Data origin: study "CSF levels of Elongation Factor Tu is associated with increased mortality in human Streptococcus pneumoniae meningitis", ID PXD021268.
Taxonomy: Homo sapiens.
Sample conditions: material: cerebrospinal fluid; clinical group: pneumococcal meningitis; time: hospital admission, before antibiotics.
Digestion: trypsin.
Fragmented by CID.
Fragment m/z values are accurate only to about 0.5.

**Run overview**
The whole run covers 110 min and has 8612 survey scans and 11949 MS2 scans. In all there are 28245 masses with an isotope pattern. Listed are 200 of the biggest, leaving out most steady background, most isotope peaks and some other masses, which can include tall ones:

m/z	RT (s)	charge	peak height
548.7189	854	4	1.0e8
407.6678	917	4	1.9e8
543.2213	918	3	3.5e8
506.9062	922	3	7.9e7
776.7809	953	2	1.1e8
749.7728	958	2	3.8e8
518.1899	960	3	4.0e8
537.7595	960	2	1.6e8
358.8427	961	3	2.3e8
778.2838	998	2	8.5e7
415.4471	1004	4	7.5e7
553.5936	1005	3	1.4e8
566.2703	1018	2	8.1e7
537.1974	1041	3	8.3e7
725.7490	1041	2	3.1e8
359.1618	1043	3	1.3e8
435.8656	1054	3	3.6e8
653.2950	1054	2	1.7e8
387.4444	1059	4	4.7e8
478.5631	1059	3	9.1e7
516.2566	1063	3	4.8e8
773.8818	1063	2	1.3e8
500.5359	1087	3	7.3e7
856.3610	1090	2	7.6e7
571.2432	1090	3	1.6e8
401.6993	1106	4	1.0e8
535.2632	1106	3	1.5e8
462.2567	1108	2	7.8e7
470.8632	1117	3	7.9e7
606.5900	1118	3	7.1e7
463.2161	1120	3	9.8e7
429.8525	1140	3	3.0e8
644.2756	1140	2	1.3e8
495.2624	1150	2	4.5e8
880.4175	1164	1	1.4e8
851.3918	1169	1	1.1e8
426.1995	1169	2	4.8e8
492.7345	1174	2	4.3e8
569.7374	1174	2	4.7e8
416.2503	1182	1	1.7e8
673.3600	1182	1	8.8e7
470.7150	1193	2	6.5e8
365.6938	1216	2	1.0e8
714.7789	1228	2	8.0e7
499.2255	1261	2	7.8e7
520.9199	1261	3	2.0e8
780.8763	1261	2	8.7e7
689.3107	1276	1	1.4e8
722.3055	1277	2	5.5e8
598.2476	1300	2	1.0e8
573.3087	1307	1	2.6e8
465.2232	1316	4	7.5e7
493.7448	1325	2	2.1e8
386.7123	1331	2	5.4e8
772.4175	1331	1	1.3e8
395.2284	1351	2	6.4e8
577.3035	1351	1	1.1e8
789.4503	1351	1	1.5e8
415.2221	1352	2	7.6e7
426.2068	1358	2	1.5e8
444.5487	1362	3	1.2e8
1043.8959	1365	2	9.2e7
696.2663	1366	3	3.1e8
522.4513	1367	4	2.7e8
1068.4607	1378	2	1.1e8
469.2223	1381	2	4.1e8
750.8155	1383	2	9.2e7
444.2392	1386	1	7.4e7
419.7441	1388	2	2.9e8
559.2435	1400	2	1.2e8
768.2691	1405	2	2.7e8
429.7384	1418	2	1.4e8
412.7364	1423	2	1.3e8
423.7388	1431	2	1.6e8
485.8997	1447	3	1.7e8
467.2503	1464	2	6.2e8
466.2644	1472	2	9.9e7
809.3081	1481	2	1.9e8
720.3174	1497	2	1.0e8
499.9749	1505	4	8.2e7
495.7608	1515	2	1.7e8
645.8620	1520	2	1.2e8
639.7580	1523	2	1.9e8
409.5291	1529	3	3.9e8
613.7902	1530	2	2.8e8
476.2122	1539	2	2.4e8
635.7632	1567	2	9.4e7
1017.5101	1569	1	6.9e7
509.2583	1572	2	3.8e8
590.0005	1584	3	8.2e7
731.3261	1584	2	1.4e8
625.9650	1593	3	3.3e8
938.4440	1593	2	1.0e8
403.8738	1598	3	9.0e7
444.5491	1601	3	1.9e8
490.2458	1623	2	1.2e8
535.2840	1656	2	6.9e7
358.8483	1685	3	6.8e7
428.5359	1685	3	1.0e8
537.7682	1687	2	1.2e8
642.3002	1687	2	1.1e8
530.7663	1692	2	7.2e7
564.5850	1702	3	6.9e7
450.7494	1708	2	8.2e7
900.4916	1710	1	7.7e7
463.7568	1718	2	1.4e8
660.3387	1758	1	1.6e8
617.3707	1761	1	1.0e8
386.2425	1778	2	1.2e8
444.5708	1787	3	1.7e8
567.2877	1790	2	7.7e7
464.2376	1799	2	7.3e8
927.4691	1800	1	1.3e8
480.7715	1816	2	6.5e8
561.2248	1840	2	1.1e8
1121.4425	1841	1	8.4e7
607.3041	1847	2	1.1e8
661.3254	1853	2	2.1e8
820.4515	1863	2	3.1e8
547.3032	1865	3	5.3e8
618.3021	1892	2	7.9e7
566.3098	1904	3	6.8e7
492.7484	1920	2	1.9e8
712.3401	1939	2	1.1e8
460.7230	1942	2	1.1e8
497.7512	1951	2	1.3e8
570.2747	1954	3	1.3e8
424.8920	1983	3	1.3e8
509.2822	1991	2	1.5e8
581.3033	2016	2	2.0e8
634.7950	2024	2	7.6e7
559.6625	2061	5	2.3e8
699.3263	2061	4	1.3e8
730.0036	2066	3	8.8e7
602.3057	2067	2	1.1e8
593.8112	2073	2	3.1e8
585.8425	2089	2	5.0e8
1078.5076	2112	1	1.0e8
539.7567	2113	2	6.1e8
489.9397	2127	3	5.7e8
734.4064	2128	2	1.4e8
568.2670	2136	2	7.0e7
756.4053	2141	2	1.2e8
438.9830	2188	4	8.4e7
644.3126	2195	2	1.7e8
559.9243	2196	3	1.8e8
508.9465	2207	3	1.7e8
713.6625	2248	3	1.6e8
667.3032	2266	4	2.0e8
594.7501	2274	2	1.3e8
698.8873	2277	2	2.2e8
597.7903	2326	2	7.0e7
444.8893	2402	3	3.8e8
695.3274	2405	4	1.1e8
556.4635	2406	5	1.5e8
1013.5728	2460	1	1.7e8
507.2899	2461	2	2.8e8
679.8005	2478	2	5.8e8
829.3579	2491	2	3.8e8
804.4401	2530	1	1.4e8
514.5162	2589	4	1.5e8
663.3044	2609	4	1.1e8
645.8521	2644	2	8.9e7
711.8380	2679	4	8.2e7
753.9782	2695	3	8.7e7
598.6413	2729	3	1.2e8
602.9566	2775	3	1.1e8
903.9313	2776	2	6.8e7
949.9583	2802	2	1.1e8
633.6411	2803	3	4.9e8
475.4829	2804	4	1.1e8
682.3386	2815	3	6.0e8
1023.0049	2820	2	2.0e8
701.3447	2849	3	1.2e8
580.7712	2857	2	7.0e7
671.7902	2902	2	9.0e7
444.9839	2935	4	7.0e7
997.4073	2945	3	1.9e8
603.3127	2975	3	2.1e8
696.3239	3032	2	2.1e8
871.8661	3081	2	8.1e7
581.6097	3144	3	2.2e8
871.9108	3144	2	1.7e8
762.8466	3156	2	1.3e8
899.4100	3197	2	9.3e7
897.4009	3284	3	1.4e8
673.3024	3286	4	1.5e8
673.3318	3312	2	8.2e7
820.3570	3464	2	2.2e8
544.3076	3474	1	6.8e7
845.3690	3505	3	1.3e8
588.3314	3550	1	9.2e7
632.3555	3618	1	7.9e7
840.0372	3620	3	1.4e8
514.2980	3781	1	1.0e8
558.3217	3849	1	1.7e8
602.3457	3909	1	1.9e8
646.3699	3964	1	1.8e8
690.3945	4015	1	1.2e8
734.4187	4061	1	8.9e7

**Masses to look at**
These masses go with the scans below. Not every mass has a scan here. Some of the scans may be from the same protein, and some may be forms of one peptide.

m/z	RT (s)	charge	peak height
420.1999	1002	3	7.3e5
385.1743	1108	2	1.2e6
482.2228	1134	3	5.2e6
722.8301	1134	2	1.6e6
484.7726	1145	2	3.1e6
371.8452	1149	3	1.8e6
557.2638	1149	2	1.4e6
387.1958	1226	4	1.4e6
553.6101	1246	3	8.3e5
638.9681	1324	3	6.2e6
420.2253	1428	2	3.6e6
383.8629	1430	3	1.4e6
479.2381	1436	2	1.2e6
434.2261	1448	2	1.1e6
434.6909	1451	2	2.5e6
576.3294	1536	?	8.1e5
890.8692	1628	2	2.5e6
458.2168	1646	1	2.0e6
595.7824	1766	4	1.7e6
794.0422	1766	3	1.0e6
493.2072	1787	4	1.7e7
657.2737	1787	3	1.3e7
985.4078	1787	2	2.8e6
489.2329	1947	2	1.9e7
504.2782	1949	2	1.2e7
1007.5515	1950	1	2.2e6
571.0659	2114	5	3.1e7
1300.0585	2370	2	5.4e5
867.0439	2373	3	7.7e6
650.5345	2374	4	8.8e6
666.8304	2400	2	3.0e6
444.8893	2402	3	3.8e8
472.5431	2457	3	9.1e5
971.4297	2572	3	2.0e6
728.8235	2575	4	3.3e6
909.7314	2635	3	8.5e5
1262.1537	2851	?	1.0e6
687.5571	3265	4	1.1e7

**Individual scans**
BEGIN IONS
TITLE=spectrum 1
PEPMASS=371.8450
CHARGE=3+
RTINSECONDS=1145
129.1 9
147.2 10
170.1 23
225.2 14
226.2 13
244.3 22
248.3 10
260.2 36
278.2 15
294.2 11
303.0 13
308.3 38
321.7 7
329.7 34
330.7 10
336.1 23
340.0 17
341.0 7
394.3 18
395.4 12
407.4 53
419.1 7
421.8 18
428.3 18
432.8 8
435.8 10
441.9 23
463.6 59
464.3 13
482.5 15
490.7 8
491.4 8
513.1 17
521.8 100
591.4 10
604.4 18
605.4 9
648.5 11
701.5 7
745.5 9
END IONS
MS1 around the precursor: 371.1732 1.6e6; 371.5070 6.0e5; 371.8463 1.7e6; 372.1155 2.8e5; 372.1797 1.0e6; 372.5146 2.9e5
Fragment annotation: 147.2 y1+ | 244.3 y2+ | 428.3 y4+ | 591.4 y5+ | 648.5 y6+ | 745.5 y7+ | 441.9 y8++ | 521.8 y9++ | 435.8 b8++ | 129.1 y1-H2O+
What it could be:
* AC(+57.02)HPGYALPK (0.99)
Protein: Complement factor H (CFH, P08603)

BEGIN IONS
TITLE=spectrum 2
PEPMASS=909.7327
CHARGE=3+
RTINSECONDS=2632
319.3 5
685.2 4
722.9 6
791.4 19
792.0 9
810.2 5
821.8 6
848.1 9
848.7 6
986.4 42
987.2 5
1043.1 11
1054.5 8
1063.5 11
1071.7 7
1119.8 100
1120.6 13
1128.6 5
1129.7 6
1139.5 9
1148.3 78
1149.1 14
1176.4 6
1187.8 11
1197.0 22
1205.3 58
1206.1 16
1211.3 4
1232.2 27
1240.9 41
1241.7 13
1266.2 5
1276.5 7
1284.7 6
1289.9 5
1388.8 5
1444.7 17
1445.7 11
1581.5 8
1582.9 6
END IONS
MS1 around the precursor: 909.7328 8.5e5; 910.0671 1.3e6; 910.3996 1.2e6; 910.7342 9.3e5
Fragment annotation: 1063.5 y8+ | 1176.4 y9+ | 1444.7 y12+ | 722.9 y12++ | 1581.5 y13+ | 791.4 y13++ | 848.1 y14++ | 986.4 y16++ | 1148.3 y20++ | 1205.3 y21++ | 1240.9 y22++ | 319.3 b3+ | 1128.6 b11-H2O+ | 1129.7 b11-NH3+ | 1119.8 y19++ or b20++ | 1139.5 y20-H2O++ or y20-NH3++ | 1445.7 y12+ isotope
What it could be:
* C(+57.02)SANGPGLYLIHGPNLYC(+57.02)YSDVEK (0.90)
Protein: Hemopexin (HPX, P02790)

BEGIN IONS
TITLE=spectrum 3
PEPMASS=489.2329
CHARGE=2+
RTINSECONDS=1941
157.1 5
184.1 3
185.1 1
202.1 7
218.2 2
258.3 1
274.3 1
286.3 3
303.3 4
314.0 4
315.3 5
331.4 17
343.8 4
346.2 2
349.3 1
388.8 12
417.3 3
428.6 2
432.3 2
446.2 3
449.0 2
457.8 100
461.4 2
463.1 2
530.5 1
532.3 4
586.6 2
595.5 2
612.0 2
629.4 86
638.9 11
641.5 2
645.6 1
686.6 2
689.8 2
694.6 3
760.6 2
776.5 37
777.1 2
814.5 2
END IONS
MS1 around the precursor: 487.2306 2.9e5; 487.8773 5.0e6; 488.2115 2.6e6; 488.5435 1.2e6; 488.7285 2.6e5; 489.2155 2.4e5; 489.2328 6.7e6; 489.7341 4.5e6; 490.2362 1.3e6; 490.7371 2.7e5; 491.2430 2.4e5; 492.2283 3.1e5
Fragment annotation: 218.2 y2+ | 346.2 y3+ | 532.3 y4+ | 629.4 y5+ | 315.3 y5++ | 776.5 y6+ | 388.8 y6++ | 202.1 b2+ | 446.2 b4+ | 184.1 b2-H2O+
What it could be:
* (+57.02)-GSFPWQAK (0.80)
Protein: Haptoglobin (HP, P00738) (or a close relative), if the peptide is right

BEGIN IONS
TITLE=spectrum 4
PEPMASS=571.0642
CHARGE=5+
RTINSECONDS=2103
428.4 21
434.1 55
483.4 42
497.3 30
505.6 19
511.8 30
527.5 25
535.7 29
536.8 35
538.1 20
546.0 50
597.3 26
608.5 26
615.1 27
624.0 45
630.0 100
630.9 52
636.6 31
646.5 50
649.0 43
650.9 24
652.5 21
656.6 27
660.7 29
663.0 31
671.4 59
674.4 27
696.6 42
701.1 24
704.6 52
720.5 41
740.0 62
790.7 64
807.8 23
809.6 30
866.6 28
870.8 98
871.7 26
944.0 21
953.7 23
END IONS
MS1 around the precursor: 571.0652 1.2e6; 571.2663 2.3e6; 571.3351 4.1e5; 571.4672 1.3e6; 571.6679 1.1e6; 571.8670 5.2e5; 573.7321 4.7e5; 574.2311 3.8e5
Fragment annotation: 535.7 y4+ | 636.6 y5+ | 704.6 y11++ | 740.0 y12++ | 790.7 y13++ | 527.5 y13+++ | 870.8 y14++ | 944.0 y15++ | 630.0 y15+++ | 663.0 y16+++ | 809.6 y20+++ | 652.5 b5+ | 866.6 b7+ | 434.1 b7++ | 483.4 b8++
What it could be:
* (+57.02)-LVRPEVDVM(+15.99)C(+57.02)TAFHDNEETFLKK (0.40)
* LVRPE(+57.02)VDVM(+15.99)C(+57.02)TAFHDNEETFLKK (0.20)
* LVRPEVD(+57.02)VM(+15.99)C(+57.02)TAFHDNEETFLKK (0.10)
The doubt is over which residue is modified.
Protein: Albumin (ALB, P02768), if the peptide is right

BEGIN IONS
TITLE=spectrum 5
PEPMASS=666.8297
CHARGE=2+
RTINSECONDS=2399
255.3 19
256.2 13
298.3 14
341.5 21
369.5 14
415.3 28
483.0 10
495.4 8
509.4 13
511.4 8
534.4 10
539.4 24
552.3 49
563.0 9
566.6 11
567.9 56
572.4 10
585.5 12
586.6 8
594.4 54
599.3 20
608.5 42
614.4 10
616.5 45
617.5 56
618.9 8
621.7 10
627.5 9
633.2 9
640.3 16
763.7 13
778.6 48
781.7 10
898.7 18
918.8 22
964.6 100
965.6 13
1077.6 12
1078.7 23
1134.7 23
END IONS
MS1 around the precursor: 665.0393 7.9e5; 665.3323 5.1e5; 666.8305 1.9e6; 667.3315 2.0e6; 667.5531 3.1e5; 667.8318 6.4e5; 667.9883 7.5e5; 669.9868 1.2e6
Fragment annotation: 255.3 y2+ | 415.3 y3+ | 552.3 y4+ | 778.6 y6+ | 964.6 y7+ | 483.0 y7++ | 1077.6 y8+ | 539.4 y8++ | 1134.7 y9+ | 567.9 y9++ | 616.5 y10++ | 369.5 b4+ | 781.7 b7+ | 918.8 b8+ | 1078.7 b9+ | 608.5 b10++ | 534.4 y4-H2O+ | 763.7 b7-H2O+ | 965.6 y7+ isotope
What it could be:
* TPGIWLLHC(+57.02)HV (0.99)
Protein: Ceruloplasmin (CP, P00450)

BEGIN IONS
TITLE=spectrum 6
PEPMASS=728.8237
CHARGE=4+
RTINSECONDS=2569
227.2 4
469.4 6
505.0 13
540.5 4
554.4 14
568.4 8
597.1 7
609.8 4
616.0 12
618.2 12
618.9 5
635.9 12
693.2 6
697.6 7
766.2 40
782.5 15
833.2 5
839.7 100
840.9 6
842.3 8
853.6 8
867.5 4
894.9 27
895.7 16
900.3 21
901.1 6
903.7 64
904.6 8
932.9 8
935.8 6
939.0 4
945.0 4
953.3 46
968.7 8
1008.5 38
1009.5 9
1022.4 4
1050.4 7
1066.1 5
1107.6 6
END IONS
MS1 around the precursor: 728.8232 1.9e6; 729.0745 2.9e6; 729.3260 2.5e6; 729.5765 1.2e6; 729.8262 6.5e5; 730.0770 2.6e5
Fragment annotation: 469.4 y4+ | 568.4 y5+ | 697.6 y6+ | 853.6 y8+ | 968.7 y9+ | 616.0 y11++ | 766.2 y13++ | 839.7 y14++ | 903.7 y15++ | 953.3 y16++ | 635.9 y16+++ | 1066.1 y18++ | 900.3 y23+++ | 782.5 b7+ | 1008.5 b9+ | 505.0 b9++ | 1107.6 b10+ | 842.3 b14++ | 833.2 b14-H2O++ | 554.4 b10++ or y14-H2O+++ | 932.9 y24-H2O+++ or y24-NH3+++ | 1009.5 b9+ isotope
What it could be:
* VDVSHEDPEVQFNWYVDGVEVHNAK (0.99)
Protein: Immunoglobulin heavy constant gamma 2 (IGHG2, P01859)

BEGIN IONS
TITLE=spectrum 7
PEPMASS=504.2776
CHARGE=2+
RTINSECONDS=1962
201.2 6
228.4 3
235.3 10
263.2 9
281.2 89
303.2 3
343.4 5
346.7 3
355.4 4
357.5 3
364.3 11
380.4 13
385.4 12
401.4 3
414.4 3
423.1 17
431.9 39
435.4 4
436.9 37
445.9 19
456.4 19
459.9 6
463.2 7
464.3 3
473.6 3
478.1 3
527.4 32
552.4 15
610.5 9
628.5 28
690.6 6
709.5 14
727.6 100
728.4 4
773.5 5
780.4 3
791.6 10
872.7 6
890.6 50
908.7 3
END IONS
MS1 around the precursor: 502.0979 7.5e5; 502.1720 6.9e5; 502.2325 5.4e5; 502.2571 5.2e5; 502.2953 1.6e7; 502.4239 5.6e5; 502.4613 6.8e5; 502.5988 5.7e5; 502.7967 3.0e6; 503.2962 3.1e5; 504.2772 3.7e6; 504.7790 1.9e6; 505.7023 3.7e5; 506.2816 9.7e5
Fragment annotation: 281.2 y2+ | 380.4 y3+ | 552.4 y5+ | 780.4 y7+ | 908.7 y8+ | 228.4 b2+ | 343.4 b3+ | 456.4 b4+ | 527.4 b5+ | 628.5 b6+ | 727.6 b7+ | 364.3 b7++ | 890.6 b8+ | 263.2 y2-H2O+ | 610.5 b6-H2O+ | 709.5 b7-H2O+ | 872.7 b8-H2O+ | 445.9 b8++ or y8-H2O++ | 728.4 b7+ isotope
What it could be:
* VKDLATVYV (0.99)
Protein: Apolipoprotein A-I (APOA1, P02647)

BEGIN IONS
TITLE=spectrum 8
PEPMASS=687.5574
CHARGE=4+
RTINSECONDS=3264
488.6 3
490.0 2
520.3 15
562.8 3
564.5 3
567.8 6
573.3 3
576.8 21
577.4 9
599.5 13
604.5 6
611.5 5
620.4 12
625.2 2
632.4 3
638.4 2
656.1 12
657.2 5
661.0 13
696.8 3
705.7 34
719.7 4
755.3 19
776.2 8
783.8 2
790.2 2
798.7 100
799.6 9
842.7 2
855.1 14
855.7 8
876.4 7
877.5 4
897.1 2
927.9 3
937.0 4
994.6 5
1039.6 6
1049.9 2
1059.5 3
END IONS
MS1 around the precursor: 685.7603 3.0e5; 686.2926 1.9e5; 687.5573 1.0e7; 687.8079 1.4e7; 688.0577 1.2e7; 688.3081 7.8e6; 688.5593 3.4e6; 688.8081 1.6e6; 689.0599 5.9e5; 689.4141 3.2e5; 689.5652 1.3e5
Fragment annotation: 876.4 y8+ | 705.7 b13++ | 877.5 y8+ isotope
What it could be:
* DQEDSDGHLSVNLEYAPTEGTLDIK via the M+1 peak (0.40)
* DNQEVAPNDEAVVTLLC(+57.02)EWAVSC(+57.02)K (0.20)
Different peptides fit this precursor.
Protein: SPARC-like protein 1 (SPARCL1, Q14515), if the peptide is right

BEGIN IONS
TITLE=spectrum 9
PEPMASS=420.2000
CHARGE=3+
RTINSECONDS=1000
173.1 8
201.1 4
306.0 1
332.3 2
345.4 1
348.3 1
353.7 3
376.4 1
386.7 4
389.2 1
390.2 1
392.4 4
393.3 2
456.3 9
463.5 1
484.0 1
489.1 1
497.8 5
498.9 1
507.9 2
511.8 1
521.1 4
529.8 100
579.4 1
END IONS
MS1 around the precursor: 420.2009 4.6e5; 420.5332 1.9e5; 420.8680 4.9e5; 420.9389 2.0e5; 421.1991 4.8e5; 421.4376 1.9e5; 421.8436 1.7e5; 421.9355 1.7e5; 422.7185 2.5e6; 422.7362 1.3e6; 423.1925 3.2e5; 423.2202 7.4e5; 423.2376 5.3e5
Fragment annotation: 456.3 y8++ | 529.8 y9++ | 353.7 y9+++ | 386.7 y10+++ | 201.1 b2+ | 521.1 y9-H2O++ | 173.1 a2+ or y3++
What it could be:
* TVM(+15.99)VENSHGLR (0.75)
Protein: Complement C4-B (C4B, P0C0L5) (or a close relative), if the peptide is right

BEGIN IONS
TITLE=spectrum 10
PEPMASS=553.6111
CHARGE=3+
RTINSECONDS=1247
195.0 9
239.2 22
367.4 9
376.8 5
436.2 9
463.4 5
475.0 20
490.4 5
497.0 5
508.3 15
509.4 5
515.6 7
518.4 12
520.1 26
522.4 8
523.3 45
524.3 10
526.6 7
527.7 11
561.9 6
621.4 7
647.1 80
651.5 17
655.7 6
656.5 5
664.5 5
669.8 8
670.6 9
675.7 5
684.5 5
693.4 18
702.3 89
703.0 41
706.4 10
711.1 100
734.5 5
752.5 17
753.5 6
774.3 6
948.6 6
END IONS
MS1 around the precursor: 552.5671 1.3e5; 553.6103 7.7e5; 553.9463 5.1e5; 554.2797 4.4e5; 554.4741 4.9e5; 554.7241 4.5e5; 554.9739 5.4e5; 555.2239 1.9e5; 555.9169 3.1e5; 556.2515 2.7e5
Fragment annotation: 436.2 y3+ | 523.3 y4+ | 651.5 y5+ | 752.5 y6+ | 376.8 y6++ | 948.6 y8+ | 475.0 y8++ | 518.4 y9++ | 561.9 y10++ | 647.1 y12++ | 711.1 y13++ | 239.2 b2+ | 367.4 b3+ | 693.4 b7-H2O+ | 520.1 y14+++ or b5-NH3+ | 524.3 y4+ isotope | 753.5 y6+ isotope
What it could be:
* THQGLSSPVTKSFNR (0.99)
Protein: Immunoglobulin kappa light chain (P0DOX7) (or a close relative)

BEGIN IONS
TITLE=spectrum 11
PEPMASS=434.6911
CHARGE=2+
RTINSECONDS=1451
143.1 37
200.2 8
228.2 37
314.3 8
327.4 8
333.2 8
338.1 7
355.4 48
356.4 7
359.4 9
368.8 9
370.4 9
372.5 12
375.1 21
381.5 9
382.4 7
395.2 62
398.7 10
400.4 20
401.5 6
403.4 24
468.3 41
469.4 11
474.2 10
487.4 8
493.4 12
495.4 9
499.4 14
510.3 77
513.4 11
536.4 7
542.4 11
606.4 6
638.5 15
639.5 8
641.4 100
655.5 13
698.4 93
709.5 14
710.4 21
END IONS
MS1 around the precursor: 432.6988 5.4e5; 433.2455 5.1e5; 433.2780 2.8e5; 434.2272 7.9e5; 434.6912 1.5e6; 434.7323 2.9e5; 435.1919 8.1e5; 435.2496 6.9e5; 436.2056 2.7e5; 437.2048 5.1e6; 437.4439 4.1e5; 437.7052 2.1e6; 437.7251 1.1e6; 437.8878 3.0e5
Fragment annotation: no assignments
What it could be: unassigned

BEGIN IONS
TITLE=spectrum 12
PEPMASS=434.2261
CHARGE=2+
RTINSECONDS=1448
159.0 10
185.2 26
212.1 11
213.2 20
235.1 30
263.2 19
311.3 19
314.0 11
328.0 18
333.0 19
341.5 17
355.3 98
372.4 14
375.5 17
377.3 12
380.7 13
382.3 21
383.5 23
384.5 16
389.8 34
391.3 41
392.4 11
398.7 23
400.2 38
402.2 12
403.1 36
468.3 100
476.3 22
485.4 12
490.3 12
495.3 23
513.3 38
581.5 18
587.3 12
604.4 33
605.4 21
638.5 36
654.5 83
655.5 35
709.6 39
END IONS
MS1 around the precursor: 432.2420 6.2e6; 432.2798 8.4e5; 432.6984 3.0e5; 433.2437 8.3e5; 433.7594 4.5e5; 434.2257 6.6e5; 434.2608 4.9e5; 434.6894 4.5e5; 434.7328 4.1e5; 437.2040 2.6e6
Fragment annotation: 355.3 y4+ | 468.3 y5+ | 581.5 y6+ | 638.5 y7+ | 709.6 y8+ | 159.0 b2+ | 400.2 b5+ | 513.3 b6+ | 212.1 b3-H2O+ | 382.3 b5-H2O+ | 495.3 b6-H2O+ | 389.8 b9++ or y9-H2O++
What it could be:
* ASAGLLGAHA (0.99)
Protein: Complement C4-B (C4B, P0C0L5) (or a close relative)

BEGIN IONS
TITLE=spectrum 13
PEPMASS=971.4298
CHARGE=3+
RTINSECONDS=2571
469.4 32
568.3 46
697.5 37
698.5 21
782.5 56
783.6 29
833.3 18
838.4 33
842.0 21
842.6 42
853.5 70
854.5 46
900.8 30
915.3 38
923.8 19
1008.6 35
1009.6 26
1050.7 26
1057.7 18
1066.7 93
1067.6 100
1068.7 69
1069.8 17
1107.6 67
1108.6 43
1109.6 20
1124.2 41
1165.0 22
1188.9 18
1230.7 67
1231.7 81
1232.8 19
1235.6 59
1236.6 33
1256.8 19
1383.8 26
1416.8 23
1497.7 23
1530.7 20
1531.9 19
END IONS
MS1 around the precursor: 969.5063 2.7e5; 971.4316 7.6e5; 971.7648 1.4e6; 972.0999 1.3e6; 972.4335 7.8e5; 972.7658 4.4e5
The same neutral mass as scan 6, at another charge and at about the same time. Shared peaks include scan 6's b7+, b9+, b10+, b14++, y4+, y5+, y6+ and y8+.
Fragment annotation: 469.4 y4+ | 568.3 y5+ | 697.5 y6+ | 853.5 y8+ | 1067.6 y10+ | 1230.7 y11+ | 1416.8 y12+ | 1530.7 y13+ | 1256.8 y21++ | 838.4 y21+++ | 782.5 b7+ | 1008.6 b9+ | 1107.6 b10+ | 1235.6 b11+ | 842.0 b14++ | 923.8 b15++ | 1383.8 b24++ | 833.3 b14-H2O++ or b14-NH3++ | 698.5 y6+ isotope | 783.6 b7+ isotope | 854.5 y8+ isotope | 1009.6 b9+ isotope | 1068.7 y10+ isotope | 1236.6 b11+ isotope | 1531.9 y13+ isotope
What it could be:
* VDVSHEDPEVQFNWYVDGVEVHNAK (0.99)
Protein: Immunoglobulin heavy constant gamma 2 (IGHG2, P01859)

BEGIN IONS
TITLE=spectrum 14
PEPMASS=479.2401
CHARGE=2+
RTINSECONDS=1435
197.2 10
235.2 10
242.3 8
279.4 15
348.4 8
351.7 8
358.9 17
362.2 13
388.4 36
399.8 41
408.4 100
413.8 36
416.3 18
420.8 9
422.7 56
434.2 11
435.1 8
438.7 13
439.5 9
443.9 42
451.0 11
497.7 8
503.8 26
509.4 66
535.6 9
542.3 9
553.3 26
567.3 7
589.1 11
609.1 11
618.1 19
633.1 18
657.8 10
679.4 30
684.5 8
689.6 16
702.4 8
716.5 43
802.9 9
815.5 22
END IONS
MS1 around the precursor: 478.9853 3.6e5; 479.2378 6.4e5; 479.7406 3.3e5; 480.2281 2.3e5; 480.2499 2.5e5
Fragment annotation: 279.4 y2+ | 416.3 y3+ | 553.3 y4+ | 716.5 y5+ | 358.9 y5++ | 815.5 y6+ | 408.4 y6++ | 443.9 y7++ | 242.3 b3+ | 542.3 b5+ | 679.4 b6+ | 413.8 b7++
What it could be:
* AAVYHHFI (0.99)
Protein: Complement C3 (C3, P01024)

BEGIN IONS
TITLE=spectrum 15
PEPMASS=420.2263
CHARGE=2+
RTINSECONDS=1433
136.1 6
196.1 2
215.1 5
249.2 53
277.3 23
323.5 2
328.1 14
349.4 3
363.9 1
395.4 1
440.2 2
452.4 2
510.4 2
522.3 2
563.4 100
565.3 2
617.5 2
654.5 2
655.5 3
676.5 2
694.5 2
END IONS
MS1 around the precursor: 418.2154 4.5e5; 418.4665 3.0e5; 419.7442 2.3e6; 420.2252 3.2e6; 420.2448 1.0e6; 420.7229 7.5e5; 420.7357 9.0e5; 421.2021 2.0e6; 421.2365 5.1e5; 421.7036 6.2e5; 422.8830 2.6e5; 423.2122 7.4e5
Fragment annotation: 215.1 y2+ | 563.4 y5+ | 277.3 b2+ | 440.2 b3+ | 249.2 a2+ | 694.5 a6+
What it could be:
* YIYGKPV (0.95)
Protein: Complement C4-B (C4B, P0C0L5) (or a close relative)

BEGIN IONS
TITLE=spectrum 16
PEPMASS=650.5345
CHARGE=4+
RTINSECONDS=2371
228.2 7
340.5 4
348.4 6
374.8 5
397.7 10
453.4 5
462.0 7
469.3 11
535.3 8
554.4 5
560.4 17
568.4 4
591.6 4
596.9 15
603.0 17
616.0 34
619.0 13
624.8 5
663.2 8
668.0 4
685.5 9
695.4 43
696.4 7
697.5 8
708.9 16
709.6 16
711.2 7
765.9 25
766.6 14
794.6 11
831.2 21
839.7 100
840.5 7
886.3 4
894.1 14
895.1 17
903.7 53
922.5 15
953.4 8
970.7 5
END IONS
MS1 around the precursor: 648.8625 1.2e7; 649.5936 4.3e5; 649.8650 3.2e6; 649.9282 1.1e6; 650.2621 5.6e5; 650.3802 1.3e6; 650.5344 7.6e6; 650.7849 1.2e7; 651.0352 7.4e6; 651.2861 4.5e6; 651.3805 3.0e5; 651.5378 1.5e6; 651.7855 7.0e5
Relative to scan 6, the neutral mass is about 313.16 Da lighter. Recurring here: that scan's y5+, y6+, y11++, y13++, y14++, y15++ and y16++. Shifted by that mass, divided by the ion's charge: that scan's b9+ to 695.4 (b6+ here), b9++ to 348.4 (b6++ here), b10+ to 794.6 (b7+ here), b14++ to 685.5 (b11++ here).
Fragment annotation: 568.4 y5+ | 697.5 y6+ | 616.0 y11++ | 708.9 y12++ | 765.9 y13++ | 839.7 y14++ | 560.4 y14+++ | 903.7 y15++ | 603.0 y15+++ | 953.4 y16++ | 711.2 y18+++ | 695.4 b6+ | 348.4 b6++ | 794.6 b7+ | 397.7 b7++ | 922.5 b8+ | 462.0 b8++ | 535.3 b9++ | 685.5 b11++ | 469.3 b4+ or y4+ | 696.4 b6+ isotope
What it could be:
* SHEDPEVQFNWYVDGVEVHNAK (0.90)
Protein: Immunoglobulin heavy constant gamma 2 (IGHG2, P01859)

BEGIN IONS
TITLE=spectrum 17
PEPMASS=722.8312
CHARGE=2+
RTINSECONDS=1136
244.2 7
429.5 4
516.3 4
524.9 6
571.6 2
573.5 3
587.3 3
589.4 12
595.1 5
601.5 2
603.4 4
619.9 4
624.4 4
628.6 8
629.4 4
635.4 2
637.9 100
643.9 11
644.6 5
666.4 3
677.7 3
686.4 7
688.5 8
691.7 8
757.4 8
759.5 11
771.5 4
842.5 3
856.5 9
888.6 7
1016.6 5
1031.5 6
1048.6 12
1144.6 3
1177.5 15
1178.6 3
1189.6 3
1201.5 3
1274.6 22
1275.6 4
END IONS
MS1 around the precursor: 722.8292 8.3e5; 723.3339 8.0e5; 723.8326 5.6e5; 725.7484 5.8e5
Fragment annotation: 244.2 y2+ | 429.5 y4+ | 589.4 y5+ | 688.5 y6+ | 759.5 y7+ | 888.6 y8+ | 1048.6 y9+ | 524.9 y9++ | 1177.5 y10+ | 1274.6 y11+ | 637.9 y11++ | 686.4 b5+ | 757.4 b6+ | 856.5 b7+ | 1016.6 b8+ | 1201.5 b10+ | 1031.5 y9-NH3+ | 1178.6 y10+ isotope | 1275.6 y11+ isotope
What it could be:
* (+57.02)-LPEC(+57.02)EAVC(+57.02)GKPK (0.90)
Protein: Haptoglobin (HP, P00738) (or a close relative)

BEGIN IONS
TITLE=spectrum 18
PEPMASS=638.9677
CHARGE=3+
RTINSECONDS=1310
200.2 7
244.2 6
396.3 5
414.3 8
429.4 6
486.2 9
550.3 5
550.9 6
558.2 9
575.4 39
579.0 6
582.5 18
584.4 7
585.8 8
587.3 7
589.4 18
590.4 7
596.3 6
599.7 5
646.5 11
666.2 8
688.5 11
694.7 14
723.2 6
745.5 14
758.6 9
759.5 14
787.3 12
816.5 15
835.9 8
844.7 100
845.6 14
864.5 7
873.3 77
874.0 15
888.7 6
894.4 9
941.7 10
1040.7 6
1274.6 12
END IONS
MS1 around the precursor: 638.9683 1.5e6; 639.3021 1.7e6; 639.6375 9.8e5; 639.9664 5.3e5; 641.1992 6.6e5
Fragment annotation: 244.2 y2+ | 429.4 y3+ | 646.5 y5+ | 745.5 y6+ | 816.5 y7+ | 666.2 y11++ | 723.2 y12++ | 787.3 y13++ | 844.7 y14++ | 873.3 y15++ | 582.5 y15+++ | 584.4 b6+ | 550.3 b10++ | 585.8 b11++ | 558.2 b15+++ | 200.2 a3+ | 486.2 y4+ or b9++
What it could be:
* AVGDKLPEC(+57.02)EAVC(+57.02)GK(+57.02)PK (0.35)
* AVGDKLPE(+57.02)C(+57.02)EAVC(+57.02)GKPK (0.15)
* AVGDKLPEC(+57.02)E(+57.02)AVC(+57.02)GKPK (0.10)
The doubt is over which residue is modified.
Protein: Haptoglobin (HP, P00738) (or a close relative), if the peptide is right

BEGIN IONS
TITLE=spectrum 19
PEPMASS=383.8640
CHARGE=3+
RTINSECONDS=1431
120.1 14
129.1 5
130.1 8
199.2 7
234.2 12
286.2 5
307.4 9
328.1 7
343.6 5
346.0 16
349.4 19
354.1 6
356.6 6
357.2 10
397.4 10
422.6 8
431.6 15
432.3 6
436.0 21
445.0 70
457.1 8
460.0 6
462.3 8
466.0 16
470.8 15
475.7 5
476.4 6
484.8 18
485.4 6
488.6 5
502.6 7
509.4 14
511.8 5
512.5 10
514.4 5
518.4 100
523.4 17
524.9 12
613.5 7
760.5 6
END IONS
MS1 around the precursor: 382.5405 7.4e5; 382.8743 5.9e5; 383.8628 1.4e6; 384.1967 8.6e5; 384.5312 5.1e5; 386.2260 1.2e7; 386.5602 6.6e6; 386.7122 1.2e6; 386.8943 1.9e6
Fragment annotation: 397.4 y3+ | 512.5 y4+ | 613.5 y5+ | 307.4 y5++ | 760.5 y6+ | 445.0 y7++ | 518.4 y8++ | 346.0 y8+++ | 502.6 b8++ | 129.1 y1-H2O+ | 436.0 y7-H2O++ | 234.2 a2+ | 509.4 y8-H2O++ or a4+ | 120.1 Imm-F
What it could be:
* NFKFTDHLK (0.99)
Protein: Haptoglobin (HP, P00738)

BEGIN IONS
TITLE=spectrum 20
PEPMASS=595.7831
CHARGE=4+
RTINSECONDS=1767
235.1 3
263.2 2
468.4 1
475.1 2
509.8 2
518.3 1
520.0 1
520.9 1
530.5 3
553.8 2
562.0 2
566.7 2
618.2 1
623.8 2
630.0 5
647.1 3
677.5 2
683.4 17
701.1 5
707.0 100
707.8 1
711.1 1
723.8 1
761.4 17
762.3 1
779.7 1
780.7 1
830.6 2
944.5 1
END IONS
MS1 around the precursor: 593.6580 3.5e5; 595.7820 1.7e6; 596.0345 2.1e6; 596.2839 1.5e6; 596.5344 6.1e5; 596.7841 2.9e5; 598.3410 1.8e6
Fragment annotation: 647.1 y12++ | 683.4 y18+++ | 707.0 y19+++ | 761.4 y20+++ | 623.8 y17-H2O+++ | 235.1 a2+
What it could be:
* VYAC(+57.02)EVTHQGLSSPVTKSFNR (0.99)
Protein: Immunoglobulin kappa light chain (P0DOX7) (or a close relative)

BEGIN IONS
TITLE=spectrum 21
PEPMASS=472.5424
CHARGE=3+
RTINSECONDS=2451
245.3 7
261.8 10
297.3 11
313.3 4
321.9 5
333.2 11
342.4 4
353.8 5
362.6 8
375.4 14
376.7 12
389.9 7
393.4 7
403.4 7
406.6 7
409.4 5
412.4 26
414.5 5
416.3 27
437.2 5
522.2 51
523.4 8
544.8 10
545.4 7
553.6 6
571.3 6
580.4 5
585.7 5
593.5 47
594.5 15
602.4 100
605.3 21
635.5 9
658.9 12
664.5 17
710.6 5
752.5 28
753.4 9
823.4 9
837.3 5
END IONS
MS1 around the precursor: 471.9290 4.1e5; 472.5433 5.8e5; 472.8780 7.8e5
Fragment annotation: 375.4 y3+ | 522.2 y4+ | 261.8 y4++ | 593.5 y5+ | 297.3 y5++ | 664.5 y6+ | 333.2 y6++ | 406.6 y7++ | 605.3 b5+ | 752.5 b6+ | 376.7 b6++ | 823.4 b7+ | 412.4 b7++ | 403.4 b7-H2O++ | 635.5 b11++ or y11-H2O++ | 523.4 y4+ isotope | 594.5 y5+ isotope | 753.4 b6+ isotope
What it could be:
* (+57.02)-AVM(+15.99)DDFAAFVEK (0.60)
Protein: Albumin (ALB, P02768), if the peptide is right

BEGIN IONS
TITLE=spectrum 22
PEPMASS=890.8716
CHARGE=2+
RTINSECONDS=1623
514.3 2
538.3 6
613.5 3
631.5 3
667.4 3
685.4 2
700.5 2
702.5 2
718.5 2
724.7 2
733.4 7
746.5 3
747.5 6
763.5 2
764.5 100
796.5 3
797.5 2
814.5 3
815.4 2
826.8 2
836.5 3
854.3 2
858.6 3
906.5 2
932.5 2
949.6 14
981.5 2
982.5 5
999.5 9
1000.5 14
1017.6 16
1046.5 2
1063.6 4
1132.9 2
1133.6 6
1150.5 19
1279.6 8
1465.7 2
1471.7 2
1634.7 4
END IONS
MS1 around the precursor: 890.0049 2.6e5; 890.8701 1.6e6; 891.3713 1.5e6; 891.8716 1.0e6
Fragment annotation: 538.3 y4+ | 667.4 y5+ | 764.5 y6+ | 949.6 y8+ | 1063.6 y9+ | 1150.5 y10+ | 1279.6 y11+ | 733.4 y12++ | 1017.6 b9+ | 1471.7 b13+ | 1634.7 b14+ | 746.5 y6-H2O+ | 747.5 y6-NH3+ | 932.5 y8-NH3+ | 1133.6 y10-NH3+ | 613.5 b5-H2O+ | 814.5 b7-H2O+ | 999.5 b9-H2O+ | 1000.5 b9-NH3+
What it could be:
* SVEWESNGQPENNYK (0.99)
Protein: Immunoglobulin heavy constant gamma 2 (IGHG2, P01859)

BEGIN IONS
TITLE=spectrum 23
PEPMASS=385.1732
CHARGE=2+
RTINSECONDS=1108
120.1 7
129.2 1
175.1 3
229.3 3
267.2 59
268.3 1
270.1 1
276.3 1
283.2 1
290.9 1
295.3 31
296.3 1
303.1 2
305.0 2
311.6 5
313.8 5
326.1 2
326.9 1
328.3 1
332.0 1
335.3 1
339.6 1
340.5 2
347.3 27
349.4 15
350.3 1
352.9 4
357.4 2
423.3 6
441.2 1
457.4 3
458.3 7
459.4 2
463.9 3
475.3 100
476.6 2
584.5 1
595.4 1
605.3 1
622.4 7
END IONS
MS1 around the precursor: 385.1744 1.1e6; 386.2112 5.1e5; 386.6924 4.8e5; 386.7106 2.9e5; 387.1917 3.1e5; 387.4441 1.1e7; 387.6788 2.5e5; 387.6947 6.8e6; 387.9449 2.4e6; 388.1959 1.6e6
Fragment annotation: 347.3 y4+ | 475.3 y5+ | 622.4 y6+ | 295.3 b2+ | 423.3 b3+ | 457.4 y5-H2O+ | 458.3 y5-NH3+ | 267.2 a2+ | 459.4 y5-NH3+ isotope
What it could be:
* FM(+15.99)QAVTG (0.75)
Protein: Angiotensinogen (AGT, P01019), if the peptide is right

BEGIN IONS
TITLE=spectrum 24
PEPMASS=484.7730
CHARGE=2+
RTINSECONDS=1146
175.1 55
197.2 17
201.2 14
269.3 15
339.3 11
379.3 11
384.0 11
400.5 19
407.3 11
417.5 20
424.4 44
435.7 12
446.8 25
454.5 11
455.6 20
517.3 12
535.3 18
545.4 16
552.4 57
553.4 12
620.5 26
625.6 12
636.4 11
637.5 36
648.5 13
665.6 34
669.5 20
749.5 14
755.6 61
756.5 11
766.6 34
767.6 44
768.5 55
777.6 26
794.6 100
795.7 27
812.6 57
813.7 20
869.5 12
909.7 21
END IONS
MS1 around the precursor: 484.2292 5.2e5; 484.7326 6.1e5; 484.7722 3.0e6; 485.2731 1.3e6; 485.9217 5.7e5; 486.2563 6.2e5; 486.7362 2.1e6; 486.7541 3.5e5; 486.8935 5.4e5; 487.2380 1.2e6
Fragment annotation: 175.1 y1+ | 417.5 y3+ | 545.4 y4+ | 755.6 y6+ | 812.6 y7+ | 424.4 b4+ | 552.4 b5+ | 665.6 b6+ | 794.6 b7+ | 197.2 b2-NH3+ | 407.3 b4-NH3+ | 535.3 b5-NH3+ | 648.5 b6-NH3+ | 777.6 b7-NH3+ | 553.4 b5+ isotope | 756.5 y6+ isotope | 795.7 b7+ isotope | 813.7 y7+ isotope
What it could be:
* RGPLQLER (0.99)
Protein: Leucine-rich alpha-2-glycoprotein (LRG1, P02750)

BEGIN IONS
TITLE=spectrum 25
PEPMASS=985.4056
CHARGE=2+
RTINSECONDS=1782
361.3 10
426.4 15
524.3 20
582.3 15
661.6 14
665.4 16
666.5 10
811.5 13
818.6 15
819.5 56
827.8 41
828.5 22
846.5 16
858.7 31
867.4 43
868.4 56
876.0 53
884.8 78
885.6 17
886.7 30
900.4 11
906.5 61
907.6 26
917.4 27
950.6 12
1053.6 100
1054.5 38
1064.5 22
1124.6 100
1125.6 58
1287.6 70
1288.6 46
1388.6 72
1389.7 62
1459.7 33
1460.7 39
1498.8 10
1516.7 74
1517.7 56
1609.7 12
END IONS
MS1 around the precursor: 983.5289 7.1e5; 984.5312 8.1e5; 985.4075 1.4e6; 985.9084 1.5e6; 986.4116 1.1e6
Fragment annotation: 361.3 y2+ | 524.3 y3+ | 661.6 y4+ | 819.5 y6+ | 906.5 y7+ | 1053.6 y8+ | 1124.6 y9+ | 1287.6 y10+ | 1388.6 y11+ | 1459.7 y12+ | 1516.7 y13+ | 827.8 y14++ | 884.8 y15++ | 582.3 b6+ | 846.5 b8+ | 917.4 b9+ | 1064.5 b10+ | 1609.7 b15+ | 1498.8 y13-H2O+ | 818.6 y14-H2O++ | 665.4 b7-H2O+ | 900.4 b9-NH3+ | 426.4 a4+ | 907.6 y7+ isotope | 1054.5 y8+ isotope | 1125.6 y9+ isotope | 1288.6 y10+ isotope | 1389.7 y11+ isotope | 1517.7 y13+ isotope
What it could be:
* SDNHGATYAFSGTHYWR (0.99)
Protein: Hemopexin (HPX, P02790)

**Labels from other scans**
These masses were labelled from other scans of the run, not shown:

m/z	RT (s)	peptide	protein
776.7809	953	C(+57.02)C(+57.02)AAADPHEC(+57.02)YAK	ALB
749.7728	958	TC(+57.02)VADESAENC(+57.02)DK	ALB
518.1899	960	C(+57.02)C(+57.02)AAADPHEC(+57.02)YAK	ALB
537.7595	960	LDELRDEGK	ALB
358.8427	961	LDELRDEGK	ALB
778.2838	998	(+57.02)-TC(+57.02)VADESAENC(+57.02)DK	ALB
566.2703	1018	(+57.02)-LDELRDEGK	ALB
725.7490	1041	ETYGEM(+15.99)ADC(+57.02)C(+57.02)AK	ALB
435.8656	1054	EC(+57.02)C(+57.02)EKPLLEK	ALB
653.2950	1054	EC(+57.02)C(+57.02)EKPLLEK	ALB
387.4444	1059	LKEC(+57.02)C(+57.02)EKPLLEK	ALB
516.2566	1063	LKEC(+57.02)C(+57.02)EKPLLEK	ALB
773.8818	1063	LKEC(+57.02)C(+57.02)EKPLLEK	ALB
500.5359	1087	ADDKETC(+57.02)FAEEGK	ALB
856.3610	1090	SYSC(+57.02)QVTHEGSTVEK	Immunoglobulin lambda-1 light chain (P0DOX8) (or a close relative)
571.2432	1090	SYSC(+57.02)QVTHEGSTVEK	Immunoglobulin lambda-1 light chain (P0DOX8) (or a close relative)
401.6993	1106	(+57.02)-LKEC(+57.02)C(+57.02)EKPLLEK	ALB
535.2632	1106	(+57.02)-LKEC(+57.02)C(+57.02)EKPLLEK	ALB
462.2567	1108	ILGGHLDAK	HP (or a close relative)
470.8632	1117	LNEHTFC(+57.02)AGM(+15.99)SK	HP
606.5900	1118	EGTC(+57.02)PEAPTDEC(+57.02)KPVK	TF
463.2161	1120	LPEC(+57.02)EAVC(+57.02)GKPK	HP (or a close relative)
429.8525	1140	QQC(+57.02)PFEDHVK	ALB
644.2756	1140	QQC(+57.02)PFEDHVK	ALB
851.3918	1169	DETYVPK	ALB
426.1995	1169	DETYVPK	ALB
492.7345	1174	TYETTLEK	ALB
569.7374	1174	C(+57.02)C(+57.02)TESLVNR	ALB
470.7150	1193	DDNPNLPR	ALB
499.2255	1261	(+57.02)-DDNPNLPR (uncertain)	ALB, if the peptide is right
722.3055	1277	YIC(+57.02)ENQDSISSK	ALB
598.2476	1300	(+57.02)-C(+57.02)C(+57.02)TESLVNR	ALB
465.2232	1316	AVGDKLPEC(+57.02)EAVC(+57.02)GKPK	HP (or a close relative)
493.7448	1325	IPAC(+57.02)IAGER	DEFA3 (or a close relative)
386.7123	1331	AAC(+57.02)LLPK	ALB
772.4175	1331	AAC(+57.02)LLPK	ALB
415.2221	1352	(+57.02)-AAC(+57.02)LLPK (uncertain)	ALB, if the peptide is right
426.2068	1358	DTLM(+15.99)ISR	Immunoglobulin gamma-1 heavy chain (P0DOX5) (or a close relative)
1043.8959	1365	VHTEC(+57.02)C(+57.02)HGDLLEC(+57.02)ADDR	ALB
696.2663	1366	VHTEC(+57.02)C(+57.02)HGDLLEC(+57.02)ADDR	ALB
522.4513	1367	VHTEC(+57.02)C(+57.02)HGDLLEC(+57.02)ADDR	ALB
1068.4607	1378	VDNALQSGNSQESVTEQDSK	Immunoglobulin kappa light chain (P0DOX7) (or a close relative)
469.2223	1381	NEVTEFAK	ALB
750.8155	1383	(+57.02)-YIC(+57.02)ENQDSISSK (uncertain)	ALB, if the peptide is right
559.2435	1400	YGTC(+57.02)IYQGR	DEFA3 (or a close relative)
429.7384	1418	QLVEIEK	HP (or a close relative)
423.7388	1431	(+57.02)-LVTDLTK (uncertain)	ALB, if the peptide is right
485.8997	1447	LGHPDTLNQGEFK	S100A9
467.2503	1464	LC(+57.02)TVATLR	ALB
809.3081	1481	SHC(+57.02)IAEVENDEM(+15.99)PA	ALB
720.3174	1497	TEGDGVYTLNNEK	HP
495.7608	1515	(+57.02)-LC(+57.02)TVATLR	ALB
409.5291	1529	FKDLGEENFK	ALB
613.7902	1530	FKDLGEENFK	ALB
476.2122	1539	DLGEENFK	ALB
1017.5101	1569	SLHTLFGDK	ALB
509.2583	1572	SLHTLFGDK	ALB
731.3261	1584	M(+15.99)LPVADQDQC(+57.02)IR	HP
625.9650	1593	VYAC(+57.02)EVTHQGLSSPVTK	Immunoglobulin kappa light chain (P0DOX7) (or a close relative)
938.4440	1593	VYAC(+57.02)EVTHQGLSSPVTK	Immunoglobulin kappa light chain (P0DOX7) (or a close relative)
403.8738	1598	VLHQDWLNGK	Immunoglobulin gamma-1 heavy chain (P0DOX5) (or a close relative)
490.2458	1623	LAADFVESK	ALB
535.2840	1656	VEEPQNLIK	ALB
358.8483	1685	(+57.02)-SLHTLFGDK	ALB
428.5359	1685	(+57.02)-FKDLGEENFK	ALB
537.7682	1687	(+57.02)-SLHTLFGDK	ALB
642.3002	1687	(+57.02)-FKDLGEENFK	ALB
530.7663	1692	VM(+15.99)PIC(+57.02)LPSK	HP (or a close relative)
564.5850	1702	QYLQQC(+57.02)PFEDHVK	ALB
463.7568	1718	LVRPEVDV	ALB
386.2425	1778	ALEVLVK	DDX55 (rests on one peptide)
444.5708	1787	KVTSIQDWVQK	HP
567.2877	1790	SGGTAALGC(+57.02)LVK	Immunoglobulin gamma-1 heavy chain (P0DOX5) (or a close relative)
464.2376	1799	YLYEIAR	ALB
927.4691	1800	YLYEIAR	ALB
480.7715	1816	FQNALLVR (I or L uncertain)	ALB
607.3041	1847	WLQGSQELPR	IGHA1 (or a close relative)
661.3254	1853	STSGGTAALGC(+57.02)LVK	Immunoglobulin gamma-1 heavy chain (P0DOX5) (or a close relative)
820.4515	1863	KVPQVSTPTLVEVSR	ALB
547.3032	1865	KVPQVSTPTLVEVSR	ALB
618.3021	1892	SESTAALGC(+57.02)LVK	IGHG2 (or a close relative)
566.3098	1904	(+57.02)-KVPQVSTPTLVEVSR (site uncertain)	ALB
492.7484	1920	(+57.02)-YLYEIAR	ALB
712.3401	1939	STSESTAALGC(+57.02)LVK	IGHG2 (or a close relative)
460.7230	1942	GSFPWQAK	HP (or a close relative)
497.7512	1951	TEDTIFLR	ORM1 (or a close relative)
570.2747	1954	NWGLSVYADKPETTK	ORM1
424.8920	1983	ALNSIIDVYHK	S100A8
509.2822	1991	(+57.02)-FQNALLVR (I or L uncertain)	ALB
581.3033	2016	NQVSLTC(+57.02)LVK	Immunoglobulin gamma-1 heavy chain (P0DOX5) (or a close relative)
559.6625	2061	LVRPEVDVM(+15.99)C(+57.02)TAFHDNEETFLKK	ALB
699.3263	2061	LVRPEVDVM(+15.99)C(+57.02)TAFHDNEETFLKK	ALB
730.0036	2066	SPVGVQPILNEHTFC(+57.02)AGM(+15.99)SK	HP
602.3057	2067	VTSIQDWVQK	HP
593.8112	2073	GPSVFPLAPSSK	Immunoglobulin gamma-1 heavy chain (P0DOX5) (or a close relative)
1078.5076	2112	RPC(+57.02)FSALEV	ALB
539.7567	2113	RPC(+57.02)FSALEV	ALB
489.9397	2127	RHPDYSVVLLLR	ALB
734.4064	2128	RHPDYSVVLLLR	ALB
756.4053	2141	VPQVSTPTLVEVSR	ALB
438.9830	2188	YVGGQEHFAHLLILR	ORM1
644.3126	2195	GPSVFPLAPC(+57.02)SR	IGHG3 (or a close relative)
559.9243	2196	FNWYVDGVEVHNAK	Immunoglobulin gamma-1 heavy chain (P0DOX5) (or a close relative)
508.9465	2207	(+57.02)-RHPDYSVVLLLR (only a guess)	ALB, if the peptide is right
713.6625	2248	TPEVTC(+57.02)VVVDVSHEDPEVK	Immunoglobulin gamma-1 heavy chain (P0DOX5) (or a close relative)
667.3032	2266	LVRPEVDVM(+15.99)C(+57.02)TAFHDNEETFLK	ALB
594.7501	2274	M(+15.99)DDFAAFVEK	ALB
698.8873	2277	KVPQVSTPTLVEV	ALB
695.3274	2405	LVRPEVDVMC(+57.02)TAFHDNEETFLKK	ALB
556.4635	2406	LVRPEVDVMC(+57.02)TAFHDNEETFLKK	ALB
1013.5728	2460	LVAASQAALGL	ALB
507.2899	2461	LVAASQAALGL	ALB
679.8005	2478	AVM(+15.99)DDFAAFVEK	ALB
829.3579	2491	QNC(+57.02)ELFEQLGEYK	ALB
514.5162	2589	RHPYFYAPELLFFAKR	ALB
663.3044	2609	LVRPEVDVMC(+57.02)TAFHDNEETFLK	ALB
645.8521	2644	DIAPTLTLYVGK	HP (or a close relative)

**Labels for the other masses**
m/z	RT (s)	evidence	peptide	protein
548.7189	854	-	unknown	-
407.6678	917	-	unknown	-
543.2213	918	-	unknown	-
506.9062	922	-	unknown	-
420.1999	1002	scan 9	TVM(+15.99)VENSHGLR (uncertain)	C4B (or a close relative), if the peptide is right
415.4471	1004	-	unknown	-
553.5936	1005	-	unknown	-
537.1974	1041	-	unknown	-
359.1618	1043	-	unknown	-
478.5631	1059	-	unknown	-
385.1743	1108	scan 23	FM(+15.99)QAVTG (uncertain)	AGT, if the peptide is right
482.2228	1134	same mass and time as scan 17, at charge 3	(+57.02)-LPEC(+57.02)EAVC(+57.02)GKPK	HP (or a close relative)
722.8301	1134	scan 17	(+57.02)-LPEC(+57.02)EAVC(+57.02)GKPK	HP (or a close relative)
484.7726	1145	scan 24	RGPLQLER	LRG1
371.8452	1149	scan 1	AC(+57.02)HPGYALPK	CFH
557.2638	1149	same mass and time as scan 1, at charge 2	AC(+57.02)HPGYALPK	CFH
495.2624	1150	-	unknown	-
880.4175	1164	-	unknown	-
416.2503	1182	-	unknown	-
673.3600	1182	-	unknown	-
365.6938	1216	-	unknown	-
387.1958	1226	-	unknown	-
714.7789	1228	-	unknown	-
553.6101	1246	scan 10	THQGLSSPVTKSFNR	Immunoglobulin kappa light chain (P0DOX7) (or a close relative)
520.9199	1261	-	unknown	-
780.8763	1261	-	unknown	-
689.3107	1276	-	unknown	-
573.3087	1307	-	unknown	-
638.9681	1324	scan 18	AVGDKLPEC(+57.02)EAVC(+57.02)GK(+57.02)PK (only a guess)	HP (or a close relative), if the peptide is right
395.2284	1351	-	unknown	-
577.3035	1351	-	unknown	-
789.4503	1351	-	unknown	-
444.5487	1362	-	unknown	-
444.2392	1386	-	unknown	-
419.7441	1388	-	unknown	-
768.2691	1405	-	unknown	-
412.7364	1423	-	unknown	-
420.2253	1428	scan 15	YIYGKPV	C4B (or a close relative)
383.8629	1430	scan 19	NFKFTDHLK	HP
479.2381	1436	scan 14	AAVYHHFI	C3
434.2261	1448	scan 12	ASAGLLGAHA	C4B (or a close relative)
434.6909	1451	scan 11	unknown	-
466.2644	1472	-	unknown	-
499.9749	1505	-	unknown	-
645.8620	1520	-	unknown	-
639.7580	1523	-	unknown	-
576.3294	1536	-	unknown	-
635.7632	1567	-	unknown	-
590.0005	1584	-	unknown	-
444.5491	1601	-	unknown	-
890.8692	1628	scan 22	SVEWESNGQPENNYK	IGHG2
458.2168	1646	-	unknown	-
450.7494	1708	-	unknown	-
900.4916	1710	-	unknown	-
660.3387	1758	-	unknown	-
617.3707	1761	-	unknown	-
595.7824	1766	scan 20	VYAC(+57.02)EVTHQGLSSPVTKSFNR	Immunoglobulin kappa light chain (P0DOX7) (or a close relative)
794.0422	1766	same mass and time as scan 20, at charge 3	VYAC(+57.02)EVTHQGLSSPVTKSFNR	Immunoglobulin kappa light chain (P0DOX7) (or a close relative)
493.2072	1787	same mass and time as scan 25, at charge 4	SDNHGATYAFSGTHYWR	HPX
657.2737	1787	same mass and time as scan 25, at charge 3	SDNHGATYAFSGTHYWR	HPX
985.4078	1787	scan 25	SDNHGATYAFSGTHYWR	HPX
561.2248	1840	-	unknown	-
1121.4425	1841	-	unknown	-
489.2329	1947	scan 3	(+57.02)-GSFPWQAK (uncertain)	HP (or a close relative), if the peptide is right
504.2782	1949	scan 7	VKDLATVYV	APOA1
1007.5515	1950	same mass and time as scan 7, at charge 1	VKDLATVYV	APOA1
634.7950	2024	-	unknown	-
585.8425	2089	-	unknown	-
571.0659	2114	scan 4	(+57.02)-LVRPEVDVM(+15.99)C(+57.02)TAFHDNEETFLKK (only a guess)	ALB, if the peptide is right
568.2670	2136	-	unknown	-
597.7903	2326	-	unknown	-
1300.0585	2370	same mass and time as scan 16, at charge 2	SHEDPEVQFNWYVDGVEVHNAK	IGHG2
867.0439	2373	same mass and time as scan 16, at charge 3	SHEDPEVQFNWYVDGVEVHNAK	IGHG2
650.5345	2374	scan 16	SHEDPEVQFNWYVDGVEVHNAK	IGHG2
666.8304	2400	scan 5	TPGIWLLHC(+57.02)HV	CP
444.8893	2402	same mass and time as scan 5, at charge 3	TPGIWLLHC(+57.02)HV	CP
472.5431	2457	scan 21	(+57.02)-AVM(+15.99)DDFAAFVEK (uncertain)	ALB, if the peptide is right
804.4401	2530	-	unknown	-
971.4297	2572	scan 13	VDVSHEDPEVQFNWYVDGVEVHNAK	IGHG2
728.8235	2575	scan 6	VDVSHEDPEVQFNWYVDGVEVHNAK	IGHG2
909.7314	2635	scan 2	C(+57.02)SANGPGLYLIHGPNLYC(+57.02)YSDVEK	HPX
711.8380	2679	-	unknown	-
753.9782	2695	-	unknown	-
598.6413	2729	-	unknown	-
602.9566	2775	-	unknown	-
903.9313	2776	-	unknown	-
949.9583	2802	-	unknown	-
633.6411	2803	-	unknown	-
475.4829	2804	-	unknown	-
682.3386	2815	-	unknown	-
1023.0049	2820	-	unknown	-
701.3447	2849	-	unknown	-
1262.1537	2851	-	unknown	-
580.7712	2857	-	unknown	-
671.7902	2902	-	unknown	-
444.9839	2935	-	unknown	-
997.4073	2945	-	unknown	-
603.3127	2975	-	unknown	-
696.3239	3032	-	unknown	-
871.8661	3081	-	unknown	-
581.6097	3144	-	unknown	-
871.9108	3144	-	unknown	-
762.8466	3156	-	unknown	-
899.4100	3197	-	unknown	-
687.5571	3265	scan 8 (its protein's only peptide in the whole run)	DQEDSDGHLSVNLEYAPTEGTLDIK via the M+1 peak (only a guess)	SPARCL1, if the peptide is right (rests on one peptide)
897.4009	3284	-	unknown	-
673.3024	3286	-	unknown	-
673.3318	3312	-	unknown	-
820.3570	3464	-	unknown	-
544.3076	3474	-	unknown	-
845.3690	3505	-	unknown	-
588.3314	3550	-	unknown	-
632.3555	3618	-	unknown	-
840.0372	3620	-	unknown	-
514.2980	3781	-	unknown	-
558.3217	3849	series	likely a PEG-type polymer or detergent, in a series with steps of C2H4O	-
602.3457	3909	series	likely a PEG-type polymer or detergent, in a series with steps of C2H4O	-
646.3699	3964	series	likely a PEG-type polymer or detergent, in a series with steps of C2H4O	-
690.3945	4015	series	likely a PEG-type polymer or detergent, in a series with steps of C2H4O	-
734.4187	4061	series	likely a PEG-type polymer or detergent, in a series with steps of C2H4O	-

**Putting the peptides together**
- Scans 2 and 25: 2 peptides of Hemopexin (HPX, P02790). These scans cover residues 268-284 and 418-441 of its 462 residues.
- Scans 6, 13, 16 and 22: 3 peptides of Immunoglobulin heavy constant gamma 2 (IGHG2, P01859). These scans cover residues 143-167 and 257-271 of its 395 residues.
- Scans 10 and 20: 2 peptides of Immunoglobulin kappa light chain (P0DOX7). These scans cover residues 191-211 of its 214 residues. Each could also come from a close relative.
- Scans 12 and 15: 2 peptides of Complement C4-B (C4B, P0C0L5). These scans cover residues 270-276 and 1183-1192 of its 1744 residues. Each could also come from a close relative. Scan 9 may belong here too.
- Scans 17 and 19: 2 peptides of Haptoglobin (HP, P00738). These scans cover residues 142-153 and 289-297 of its 406 residues. 1 of the peptides could also come from a close relative. Scans 3 and 18 may belong here too.